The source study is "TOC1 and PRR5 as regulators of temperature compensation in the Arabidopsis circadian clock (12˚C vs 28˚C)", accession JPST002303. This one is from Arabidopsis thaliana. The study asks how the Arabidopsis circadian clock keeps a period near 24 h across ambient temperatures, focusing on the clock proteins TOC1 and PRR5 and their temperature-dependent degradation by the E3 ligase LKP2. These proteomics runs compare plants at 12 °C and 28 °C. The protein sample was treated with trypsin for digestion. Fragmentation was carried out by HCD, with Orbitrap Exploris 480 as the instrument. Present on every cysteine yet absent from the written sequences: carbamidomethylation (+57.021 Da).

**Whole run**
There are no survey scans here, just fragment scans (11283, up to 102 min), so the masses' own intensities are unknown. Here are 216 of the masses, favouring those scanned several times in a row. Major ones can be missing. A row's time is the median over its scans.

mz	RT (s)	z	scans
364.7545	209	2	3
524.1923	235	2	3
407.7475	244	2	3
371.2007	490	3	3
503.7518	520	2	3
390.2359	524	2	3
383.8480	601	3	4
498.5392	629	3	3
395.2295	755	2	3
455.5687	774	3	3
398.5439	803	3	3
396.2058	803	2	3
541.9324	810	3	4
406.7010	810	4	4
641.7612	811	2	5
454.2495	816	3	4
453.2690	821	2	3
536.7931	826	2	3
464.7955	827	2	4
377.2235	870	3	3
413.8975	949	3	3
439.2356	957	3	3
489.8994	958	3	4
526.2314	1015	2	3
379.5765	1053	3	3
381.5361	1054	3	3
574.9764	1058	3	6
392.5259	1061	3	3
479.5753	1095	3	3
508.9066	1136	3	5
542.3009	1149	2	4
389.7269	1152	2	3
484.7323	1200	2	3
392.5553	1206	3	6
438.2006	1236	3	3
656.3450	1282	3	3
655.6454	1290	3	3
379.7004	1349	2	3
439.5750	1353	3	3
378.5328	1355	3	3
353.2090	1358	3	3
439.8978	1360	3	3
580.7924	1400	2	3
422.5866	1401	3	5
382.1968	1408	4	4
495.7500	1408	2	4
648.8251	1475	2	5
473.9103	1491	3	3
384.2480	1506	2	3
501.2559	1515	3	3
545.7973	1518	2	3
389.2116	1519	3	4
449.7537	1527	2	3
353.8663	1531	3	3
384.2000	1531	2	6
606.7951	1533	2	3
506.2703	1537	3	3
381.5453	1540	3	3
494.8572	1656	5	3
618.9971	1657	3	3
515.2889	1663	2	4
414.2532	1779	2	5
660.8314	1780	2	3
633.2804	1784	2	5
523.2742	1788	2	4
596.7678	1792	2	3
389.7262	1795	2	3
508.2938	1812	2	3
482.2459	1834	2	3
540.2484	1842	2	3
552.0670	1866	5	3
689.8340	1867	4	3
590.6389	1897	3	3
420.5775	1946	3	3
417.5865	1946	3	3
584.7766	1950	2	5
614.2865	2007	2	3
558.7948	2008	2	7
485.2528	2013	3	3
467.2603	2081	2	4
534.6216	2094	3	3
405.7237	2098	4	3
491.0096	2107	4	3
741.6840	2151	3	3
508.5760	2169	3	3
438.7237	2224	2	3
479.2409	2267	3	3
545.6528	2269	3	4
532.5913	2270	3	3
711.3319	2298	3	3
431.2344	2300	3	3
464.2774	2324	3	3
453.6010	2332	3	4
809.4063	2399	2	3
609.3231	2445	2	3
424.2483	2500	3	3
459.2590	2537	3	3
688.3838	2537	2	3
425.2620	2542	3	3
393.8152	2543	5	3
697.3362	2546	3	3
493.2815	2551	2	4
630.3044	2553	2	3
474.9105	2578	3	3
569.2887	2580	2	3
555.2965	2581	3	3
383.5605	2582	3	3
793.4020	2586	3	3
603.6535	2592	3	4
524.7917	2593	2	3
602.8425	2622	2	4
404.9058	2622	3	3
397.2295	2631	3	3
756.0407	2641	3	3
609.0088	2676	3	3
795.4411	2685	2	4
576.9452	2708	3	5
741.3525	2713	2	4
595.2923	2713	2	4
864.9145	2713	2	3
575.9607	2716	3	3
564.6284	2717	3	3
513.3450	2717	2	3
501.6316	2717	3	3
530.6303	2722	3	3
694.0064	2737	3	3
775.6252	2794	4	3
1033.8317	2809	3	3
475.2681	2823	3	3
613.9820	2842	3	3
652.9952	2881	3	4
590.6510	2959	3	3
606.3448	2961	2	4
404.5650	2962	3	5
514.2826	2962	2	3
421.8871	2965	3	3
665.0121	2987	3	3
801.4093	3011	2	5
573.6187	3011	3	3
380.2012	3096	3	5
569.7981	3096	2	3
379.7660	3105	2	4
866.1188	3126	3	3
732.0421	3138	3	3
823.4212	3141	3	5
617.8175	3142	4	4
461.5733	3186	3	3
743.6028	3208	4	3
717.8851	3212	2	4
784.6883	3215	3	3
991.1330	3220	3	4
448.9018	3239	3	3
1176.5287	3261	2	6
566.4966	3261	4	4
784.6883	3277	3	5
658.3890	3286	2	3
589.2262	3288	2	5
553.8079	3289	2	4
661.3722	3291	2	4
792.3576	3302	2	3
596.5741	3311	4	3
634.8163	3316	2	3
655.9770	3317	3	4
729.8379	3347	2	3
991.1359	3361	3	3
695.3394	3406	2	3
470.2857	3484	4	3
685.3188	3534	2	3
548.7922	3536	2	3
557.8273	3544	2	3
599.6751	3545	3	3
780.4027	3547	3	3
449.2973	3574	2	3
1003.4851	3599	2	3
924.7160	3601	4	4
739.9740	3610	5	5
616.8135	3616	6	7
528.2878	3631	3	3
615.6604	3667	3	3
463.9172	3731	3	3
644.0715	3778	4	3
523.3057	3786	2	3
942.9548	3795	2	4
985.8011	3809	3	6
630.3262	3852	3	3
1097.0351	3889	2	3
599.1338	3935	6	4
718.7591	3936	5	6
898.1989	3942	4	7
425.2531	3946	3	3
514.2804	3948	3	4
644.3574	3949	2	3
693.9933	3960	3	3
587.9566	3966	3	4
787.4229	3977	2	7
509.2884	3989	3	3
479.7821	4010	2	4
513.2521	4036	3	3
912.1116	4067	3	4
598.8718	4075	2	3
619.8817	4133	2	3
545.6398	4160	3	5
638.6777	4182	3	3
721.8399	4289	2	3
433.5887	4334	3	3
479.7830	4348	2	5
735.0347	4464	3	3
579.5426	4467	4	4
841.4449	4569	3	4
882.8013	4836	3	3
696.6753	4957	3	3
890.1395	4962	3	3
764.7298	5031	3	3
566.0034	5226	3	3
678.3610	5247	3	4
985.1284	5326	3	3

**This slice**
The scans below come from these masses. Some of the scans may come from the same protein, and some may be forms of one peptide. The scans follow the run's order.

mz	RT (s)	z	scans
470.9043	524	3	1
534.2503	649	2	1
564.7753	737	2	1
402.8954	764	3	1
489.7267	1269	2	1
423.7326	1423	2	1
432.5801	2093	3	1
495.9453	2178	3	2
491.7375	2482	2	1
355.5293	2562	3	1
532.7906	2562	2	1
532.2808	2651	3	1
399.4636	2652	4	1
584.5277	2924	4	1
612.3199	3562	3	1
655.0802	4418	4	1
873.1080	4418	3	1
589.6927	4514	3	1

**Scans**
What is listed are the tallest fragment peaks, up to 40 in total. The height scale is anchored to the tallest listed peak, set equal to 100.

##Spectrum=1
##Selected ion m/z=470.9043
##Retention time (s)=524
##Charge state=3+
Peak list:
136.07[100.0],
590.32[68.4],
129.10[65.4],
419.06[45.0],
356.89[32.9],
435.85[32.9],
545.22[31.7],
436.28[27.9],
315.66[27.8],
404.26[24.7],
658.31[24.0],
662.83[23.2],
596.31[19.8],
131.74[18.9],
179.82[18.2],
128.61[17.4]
Assignments: y3 +TKR 404.26, y5 +GE 590.32, b5 545.22, b6 +I 658.31, y10-NH3^2+ 596.31, imm Y 136.07
Best match: SDGREIYGETKR (0.90)

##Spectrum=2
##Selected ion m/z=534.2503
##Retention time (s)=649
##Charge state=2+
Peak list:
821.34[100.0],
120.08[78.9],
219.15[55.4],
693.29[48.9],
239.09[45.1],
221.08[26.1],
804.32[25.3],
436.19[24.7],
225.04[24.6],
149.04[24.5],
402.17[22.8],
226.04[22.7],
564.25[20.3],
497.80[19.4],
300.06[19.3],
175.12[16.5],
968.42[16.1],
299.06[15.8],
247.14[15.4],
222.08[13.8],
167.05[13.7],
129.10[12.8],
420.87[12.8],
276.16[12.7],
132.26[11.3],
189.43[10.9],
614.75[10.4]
Assignments: y1 +R 175.12, y2 +T 276.16, y4 +CQ 564.25, y5 +E 693.29, y6 +Q 821.34, y7 +F 968.42, b2 +VF 247.14, y6-NH3 804.32, y6-H2O^2+ 402.17, a2 219.15, imm F 120.08
Best match: VFQECQTR (0.99)

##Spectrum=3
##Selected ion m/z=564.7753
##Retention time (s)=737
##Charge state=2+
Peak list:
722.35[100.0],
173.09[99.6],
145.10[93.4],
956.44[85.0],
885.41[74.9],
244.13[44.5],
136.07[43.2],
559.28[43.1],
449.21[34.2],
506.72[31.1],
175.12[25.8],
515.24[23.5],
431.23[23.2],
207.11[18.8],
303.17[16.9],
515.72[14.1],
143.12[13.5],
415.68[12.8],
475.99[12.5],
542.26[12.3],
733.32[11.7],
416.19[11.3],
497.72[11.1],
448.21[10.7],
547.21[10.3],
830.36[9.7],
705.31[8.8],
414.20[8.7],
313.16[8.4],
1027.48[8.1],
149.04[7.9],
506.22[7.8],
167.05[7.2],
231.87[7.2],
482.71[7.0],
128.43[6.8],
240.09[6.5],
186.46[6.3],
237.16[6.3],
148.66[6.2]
Assignments: y1 +R 175.12, y3 +GA 303.17, y4 +Q 431.23, y5 +Q 559.28, y6 +Y 722.35, y7 +Y 885.41, y8 +A 956.44, y9 +A 1027.48, b2 +TA 173.09, b3 +A 244.13, y4-NH3 414.20, y5-NH3 542.26, a2 145.10, imm Y 136.07
Best match: TAAYYQQGAR (0.99)

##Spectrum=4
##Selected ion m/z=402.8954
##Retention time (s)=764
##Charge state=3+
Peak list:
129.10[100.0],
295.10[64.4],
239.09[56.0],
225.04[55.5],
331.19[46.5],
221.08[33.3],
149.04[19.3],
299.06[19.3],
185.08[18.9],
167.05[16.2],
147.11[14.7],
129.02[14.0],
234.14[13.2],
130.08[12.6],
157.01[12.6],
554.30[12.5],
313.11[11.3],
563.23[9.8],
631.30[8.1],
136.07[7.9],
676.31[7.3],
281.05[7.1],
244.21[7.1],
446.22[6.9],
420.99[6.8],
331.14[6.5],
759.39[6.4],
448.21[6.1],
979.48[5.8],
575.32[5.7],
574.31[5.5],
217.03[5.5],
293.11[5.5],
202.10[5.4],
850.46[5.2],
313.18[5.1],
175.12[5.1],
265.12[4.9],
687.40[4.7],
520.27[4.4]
Assignments: y1 +K 147.11, y2 +S 234.14, y3 +P 331.19, y4 +D 446.22, y5 +K 574.31, y6 +L 687.40, y7 +Y 850.46, y9^2+ +KE 554.30, b4 520.27, y1-H2O 129.10, y1-NH3 130.08, y3-H2O 313.18, imm Y 136.07
Best match: VKEYLKDPSK (0.99)

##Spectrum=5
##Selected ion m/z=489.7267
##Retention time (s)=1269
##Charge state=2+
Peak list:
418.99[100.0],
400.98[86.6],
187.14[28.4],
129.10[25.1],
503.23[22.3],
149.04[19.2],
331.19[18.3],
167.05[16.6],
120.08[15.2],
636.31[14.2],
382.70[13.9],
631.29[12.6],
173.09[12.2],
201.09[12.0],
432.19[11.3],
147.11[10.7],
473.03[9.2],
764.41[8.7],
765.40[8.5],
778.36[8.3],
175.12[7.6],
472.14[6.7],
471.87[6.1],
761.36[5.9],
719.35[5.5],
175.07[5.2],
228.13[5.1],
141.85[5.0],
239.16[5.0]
Assignments: y1 +R 175.12, y3 +PC 432.19, y4 +A 503.23, y5 +Q 631.29, y6 +F 778.36, b2 +AE 201.09, a2 173.09, imm F 120.08
Best match: AEFQAPCR (0.99)

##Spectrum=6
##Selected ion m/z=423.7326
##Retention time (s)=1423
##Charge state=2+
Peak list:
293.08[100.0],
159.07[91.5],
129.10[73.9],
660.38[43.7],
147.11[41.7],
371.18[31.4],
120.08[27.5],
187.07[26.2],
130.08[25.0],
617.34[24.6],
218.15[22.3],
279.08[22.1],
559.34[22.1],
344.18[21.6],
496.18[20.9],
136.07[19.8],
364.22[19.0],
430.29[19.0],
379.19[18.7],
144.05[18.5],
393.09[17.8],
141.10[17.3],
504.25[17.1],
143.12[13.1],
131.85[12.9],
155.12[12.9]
Assignments: y1 +K 147.11, y2 +A 218.15, y4 +LV 430.29, y5 +E 559.34, y6 +T 660.38, b2 +DA 187.07, y1-H2O 129.10, y1-NH3 130.08, a2 159.07, int. TEL 344.18
Best match: DATELVAK (0.99)

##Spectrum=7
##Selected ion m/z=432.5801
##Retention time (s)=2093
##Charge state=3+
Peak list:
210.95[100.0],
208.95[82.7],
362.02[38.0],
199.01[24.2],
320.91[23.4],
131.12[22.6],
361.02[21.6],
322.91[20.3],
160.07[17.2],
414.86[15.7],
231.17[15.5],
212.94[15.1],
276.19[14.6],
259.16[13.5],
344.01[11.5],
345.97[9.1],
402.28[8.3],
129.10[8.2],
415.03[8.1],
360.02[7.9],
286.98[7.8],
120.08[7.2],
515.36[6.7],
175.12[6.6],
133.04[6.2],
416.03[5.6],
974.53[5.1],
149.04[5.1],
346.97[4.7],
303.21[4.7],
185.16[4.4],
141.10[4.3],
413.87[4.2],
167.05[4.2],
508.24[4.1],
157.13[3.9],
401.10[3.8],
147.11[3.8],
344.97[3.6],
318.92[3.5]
Assignments: y1 +R 175.12, y2 +K 303.21, y3 +V 402.28, y4 +I 515.36, y8 974.53, b5 508.24, a2 157.13, imm C(cam) 133.04
Best match: ALHDALCIVKR (0.90)

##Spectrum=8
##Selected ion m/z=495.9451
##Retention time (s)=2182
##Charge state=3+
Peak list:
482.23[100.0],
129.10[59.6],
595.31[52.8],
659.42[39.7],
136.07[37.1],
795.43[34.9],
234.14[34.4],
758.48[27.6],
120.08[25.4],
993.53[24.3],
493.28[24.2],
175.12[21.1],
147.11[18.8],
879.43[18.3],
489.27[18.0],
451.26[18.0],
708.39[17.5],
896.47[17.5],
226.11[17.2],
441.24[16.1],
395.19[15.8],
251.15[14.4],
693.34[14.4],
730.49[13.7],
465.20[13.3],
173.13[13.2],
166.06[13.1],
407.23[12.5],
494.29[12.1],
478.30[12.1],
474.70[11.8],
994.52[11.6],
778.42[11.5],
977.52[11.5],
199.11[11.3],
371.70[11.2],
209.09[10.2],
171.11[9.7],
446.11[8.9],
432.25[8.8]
Assignments: y1 +R 175.12, y3 +GY 395.19, y4 +S 482.23, y5 +I 595.31, y6 +I 708.39, y7 +S 795.43, y8 +T 896.47, y9 +P 993.53, b4 493.28, b7 +PTS 778.42, y4-NH3 465.20, y8-NH3 879.43, b2-NH3 226.11, int. IH 251.15, imm Y 136.07
Best match: NKIHPTSIISGYR (0.98)

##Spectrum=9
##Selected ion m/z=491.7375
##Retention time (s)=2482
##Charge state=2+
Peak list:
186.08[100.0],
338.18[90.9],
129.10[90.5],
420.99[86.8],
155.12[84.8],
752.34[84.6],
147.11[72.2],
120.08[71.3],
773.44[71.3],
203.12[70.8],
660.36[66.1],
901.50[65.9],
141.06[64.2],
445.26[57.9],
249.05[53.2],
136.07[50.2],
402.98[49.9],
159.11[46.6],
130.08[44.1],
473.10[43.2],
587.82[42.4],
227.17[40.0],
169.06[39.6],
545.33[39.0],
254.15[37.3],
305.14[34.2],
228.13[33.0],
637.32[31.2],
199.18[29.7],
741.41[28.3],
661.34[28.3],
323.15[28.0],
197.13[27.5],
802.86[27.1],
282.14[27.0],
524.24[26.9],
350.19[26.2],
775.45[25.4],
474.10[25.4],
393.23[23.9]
Assignments: nothing assigned
Best match: no reliable match

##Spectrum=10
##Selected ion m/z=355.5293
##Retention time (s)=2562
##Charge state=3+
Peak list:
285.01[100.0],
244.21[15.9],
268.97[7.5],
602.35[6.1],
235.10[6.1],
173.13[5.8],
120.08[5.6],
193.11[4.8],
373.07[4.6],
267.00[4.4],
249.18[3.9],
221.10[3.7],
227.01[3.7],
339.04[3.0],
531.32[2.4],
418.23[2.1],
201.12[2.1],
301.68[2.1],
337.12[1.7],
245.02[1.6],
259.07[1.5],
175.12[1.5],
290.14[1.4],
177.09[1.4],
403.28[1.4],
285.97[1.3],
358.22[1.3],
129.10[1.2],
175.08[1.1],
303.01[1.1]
Assignments: y1 +R 175.12, y2 +D 290.14, y3 +K 418.23, y4 +L 531.32, y5 +A 602.35, y5^2+ 301.68, y6^2+ +L 358.22, a2 235.10, imm F 120.08
Best match: DFSLALKDR (0.90)

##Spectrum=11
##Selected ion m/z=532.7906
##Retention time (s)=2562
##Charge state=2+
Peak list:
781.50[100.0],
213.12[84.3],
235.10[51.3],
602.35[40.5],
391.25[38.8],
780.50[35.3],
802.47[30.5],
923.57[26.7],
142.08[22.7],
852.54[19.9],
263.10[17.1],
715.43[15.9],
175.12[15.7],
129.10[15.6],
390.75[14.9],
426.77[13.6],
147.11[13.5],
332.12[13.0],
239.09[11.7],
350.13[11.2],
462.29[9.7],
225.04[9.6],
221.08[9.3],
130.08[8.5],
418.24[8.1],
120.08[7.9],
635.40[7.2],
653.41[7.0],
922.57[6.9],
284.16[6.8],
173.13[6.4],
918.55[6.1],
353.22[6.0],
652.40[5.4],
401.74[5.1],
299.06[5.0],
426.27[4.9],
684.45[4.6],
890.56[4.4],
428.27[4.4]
The same neutral mass as scan 10, at another charge and at about the same time. Recurring here: scan 10's y1, y3 and y5.
Assignments: y1 +R 175.12, y3 +KD 418.24, y5 +AL 602.35, y6 +L 715.43, y7 +S 802.47, y7^2+ 401.74, b2 +DF 263.10, b3 +S 350.13, b3-H2O 332.12, a2 235.10, imm F 120.08
Best match: DFSLALKDR (0.99)

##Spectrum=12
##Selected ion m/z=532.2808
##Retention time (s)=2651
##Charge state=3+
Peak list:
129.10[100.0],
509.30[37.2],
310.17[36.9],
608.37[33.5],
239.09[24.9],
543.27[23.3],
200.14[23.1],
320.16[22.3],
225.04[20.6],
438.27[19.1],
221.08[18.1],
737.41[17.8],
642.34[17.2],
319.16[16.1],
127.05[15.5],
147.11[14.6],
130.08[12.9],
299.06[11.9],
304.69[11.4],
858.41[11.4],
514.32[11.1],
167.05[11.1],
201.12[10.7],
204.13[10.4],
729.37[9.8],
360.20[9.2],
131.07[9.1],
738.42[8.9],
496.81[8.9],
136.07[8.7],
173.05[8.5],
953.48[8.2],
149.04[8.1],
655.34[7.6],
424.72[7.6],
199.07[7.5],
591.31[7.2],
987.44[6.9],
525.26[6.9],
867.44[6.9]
Assignments: y1 +K 147.11, y2 +Y 310.17, y3 +K 438.27, y4 +A 509.30, y5 +V 608.37, y5^2+ 304.69, y6 +E 737.41, y8 +SE 953.48, b2 +GD 173.05, b5 +LKE 543.27, b6 +V 642.34, b7 +S 729.37, b8 +E 858.41, b9 +E 987.44, y1-H2O 129.10, y1-NH3 130.08, y6-H2O^2+ 360.20, y7-H2O^2+ 424.72, b5-H2O 525.26, int. AK 200.14, imm Y 136.07
Best match: GDLKEVSEEVAKYK (0.99)

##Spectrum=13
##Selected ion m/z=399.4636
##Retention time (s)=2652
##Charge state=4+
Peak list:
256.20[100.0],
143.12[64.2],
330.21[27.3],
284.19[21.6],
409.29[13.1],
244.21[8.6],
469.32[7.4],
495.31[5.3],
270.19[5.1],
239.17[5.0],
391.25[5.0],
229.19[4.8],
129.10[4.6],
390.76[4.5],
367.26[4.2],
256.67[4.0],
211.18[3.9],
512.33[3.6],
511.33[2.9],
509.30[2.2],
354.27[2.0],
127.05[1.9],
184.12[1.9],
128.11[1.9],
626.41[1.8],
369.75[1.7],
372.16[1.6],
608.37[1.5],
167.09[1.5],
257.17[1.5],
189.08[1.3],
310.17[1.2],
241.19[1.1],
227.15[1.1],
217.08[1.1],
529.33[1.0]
The same neutral mass as scan 12, in a different charge state and at about the same time. Recurring here: scan 12's y2, y4 and y5.
Assignments: y2 +YK 310.17, y4 +AK 509.30, y5 +V 608.37, y1-H2O 129.10
Best match: GDLKEVSEEVAKYK (0.60); or something else (0.40)

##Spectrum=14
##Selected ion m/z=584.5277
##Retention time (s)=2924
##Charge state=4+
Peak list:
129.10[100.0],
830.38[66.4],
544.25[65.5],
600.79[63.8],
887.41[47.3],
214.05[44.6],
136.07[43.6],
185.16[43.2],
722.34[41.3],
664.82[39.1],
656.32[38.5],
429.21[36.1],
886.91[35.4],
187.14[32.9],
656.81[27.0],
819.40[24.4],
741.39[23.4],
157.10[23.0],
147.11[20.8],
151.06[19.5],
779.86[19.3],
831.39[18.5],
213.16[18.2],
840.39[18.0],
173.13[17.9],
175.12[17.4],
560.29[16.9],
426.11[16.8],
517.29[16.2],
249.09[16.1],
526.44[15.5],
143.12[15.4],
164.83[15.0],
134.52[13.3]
Assignments: y1 +R 175.12, y6^2+ 429.21, y8^2+ +TE 544.25, y9^2+ +I 600.79, y10^2+ +Q 664.82, y11^2+ +D 722.34, y12^2+ +D 779.86, y13^2+ +T 830.38, y14^2+ +L 886.91, b2 +TM(ox) 249.09, y6-NH3 840.39, y10-NH3^2+ 656.32, imm Y 136.07, y14^2+ M+1 887.41
Best match: TM(ox)ADKLTDDQITEYRESFR (0.99)

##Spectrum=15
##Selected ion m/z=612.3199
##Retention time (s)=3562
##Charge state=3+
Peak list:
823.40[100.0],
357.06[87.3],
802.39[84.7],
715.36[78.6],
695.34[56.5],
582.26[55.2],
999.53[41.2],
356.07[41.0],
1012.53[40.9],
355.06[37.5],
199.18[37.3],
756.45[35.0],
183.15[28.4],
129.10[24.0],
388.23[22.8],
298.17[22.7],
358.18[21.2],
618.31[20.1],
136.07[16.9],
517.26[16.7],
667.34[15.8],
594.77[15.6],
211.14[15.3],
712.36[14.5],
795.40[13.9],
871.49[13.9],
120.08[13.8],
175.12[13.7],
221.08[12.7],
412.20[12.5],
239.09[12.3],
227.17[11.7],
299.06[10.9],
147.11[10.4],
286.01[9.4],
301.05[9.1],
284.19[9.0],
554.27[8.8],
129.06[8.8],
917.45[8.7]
Assignments: y1 +R 175.12, y4 +AAA 388.23, y5 +E 517.26, y6 +T 618.31, y7 +P 715.36, y7^2+ 358.18, y8 +S 802.39, y10 +PL 1012.53, b4 582.26, b5 +I 695.34, b6 +Q 823.40, b6^2+ 412.20, b14^2+ 795.40, a4 554.27, int. PL-CO 183.15, int. PL 211.14, int. PLS 298.17, imm F 120.08, imm Y 136.07
Best match: DRFYIQPLSPTEAAAR (0.99)

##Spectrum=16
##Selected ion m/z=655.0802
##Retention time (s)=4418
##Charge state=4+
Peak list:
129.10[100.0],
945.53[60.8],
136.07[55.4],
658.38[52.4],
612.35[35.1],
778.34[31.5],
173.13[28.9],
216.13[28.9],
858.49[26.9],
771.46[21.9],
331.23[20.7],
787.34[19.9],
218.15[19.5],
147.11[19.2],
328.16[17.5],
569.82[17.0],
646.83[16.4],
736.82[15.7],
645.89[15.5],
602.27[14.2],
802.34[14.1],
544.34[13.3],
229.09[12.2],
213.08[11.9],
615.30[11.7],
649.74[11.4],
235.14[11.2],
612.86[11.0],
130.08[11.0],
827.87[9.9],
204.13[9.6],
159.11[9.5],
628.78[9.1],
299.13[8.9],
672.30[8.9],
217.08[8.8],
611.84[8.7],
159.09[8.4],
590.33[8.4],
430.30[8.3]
Assignments: y1 +K 147.11, y2 +A 218.15, y3 +L 331.23, y4 +V 430.30, y5 +N 544.34, y6 +N 658.38, y7 +L 771.46, y8 +S 858.49, y9 +S 945.53, b2 +SK 216.13, b6 602.27, b8 +AE 802.34, b11^2+ +KYY 628.78, b12^2+ +S 672.30, b13^2+ +E 736.82, b14^2+ +T 787.34, y1-H2O 129.10, y1-NH3 130.08, b14-H2O^2+ 778.34, b15-H2O^2+ 827.87, int. PD 213.08, int. SE 217.08, int. NN 229.09, int. NNV 328.16, imm Y 136.07
Best match: SKSSPDAEKYYSETVSSLNNVLAK (0.99)

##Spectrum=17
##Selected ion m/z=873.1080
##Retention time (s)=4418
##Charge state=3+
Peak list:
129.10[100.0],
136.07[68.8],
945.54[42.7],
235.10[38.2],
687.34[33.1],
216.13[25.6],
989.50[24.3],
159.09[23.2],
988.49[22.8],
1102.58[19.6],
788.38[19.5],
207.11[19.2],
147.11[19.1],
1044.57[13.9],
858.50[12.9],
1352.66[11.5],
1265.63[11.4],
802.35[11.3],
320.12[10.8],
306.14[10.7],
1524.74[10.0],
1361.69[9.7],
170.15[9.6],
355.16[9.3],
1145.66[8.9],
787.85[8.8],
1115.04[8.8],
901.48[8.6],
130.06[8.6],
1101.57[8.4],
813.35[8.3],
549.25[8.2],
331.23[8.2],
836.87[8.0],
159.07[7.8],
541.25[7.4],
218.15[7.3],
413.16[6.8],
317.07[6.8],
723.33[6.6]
The same neutral mass as scan 16, in a different charge state and at about the same time. Shared peaks include scan 16's b2, b8, y1, y2, y3, y8 and y9.
Assignments: y1 +K 147.11, y2 +A 218.15, y3 +L 331.23, y8 858.50, y9 +S 945.54, y10 +V 1044.57, y11 +T 1145.66, y13 +SE 1361.69, y23^2+ 1265.63, b2 +SK 216.13, b8 802.35, b15^2+ 836.87, y1-H2O 129.10, imm Y 136.07
Best match: SKSSPDAEKYYSETVSSLNNVLAK (0.90)

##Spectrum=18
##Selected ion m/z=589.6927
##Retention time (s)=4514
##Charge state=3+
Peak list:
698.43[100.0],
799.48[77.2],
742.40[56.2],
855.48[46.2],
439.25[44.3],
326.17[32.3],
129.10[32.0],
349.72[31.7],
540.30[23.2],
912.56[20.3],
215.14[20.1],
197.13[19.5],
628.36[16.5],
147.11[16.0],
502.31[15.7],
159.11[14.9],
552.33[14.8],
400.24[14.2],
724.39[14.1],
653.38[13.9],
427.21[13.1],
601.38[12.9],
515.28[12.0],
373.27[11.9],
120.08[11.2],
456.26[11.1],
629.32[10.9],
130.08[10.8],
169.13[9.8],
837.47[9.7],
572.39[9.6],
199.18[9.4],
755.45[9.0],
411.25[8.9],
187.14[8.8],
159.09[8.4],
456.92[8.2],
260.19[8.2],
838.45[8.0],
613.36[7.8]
Assignments: y1 +K 147.11, y2 +I 260.19, y3 +L 373.27, y3^2+ 187.14, y4 +E 502.31, y5 +V 601.38, y6 +P 698.43, y6^2+ 349.72, y7 +T 799.48, y7^2+ 400.24, y8 +I 912.56, b6 613.36, b7 +E 742.40, b8 +I 855.48, y1-H2O 129.10, y1-NH3 130.08, b7-H2O 724.39, b8-H2O 837.47, b8-NH3 838.45, int. PV-CO 169.13, int. PV 197.13, int. IT 215.14, int. PVE 326.17, int. ITPV 411.25, int. TPVE 427.21, int. PVEL 439.25, int. PVELI 552.33
Best match: INKGTVEIITPVELIK (0.99)

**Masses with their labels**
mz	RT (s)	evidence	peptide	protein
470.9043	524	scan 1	SDGREIYGETKR	hypothetical protein (A0A7G2F6T4)
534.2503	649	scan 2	VFQECQTR	NMT2 (or a close relative)
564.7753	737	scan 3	TAAYYQQGAR	FBA2 (or a close relative)
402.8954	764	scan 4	VKEYLKDPSK	RPP0B
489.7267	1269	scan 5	AEFQAPCR	TMN2
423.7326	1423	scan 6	DATELVAK	CCT1
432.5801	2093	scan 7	ALHDALCIVKR	CCT1
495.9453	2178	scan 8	NKIHPTSIISGYR	CCT1
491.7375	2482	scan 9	unassigned	-
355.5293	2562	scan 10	DFSLALKDR	PSBQ2
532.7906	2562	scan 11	DFSLALKDR	PSBQ2
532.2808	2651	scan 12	GDLKEVSEEVAKYK	RPP0B (or a close relative)
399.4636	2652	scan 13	GDLKEVSEEVAKYK (uncertain)	RPP0B (or a close relative), if the peptide is right
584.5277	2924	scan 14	TM(ox)ADKLTDDQITEYRESFR	CML12
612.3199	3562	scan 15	DRFYIQPLSPTEAAAR	PSBQ2
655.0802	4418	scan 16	SKSSPDAEKYYSETVSSLNNVLAK	PSBQ2
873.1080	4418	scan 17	SKSSPDAEKYYSETVSSLNNVLAK	PSBQ2
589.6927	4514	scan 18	INKGTVEIITPVELIK	RPP0B (or a close relative)

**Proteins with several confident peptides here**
- Scans 4, 12 and 18: 3 peptides of Large ribosomal subunit protein uL10y (RPP0B, Q42112). These scans cover residues 95-108, 149-164 and 267-276 of its 320 residues. 2 of the peptides could also come from a close relative. Scan 13 may belong here too.
- Scans 6, 7 and 8: 3 peptides of T-complex protein 1 subunit alpha (CCT1, P28769). These scans cover residues 113-125, 394-404 and 462-469 of its 545 residues.
- Scans 10, 11, 15, 16 and 17: 3 peptides of Oxygen-evolving enhancer protein 3-2, chloroplastic (PSBQ2, Q41932). These scans cover residues 110-132 and 205-228 of its 230 residues.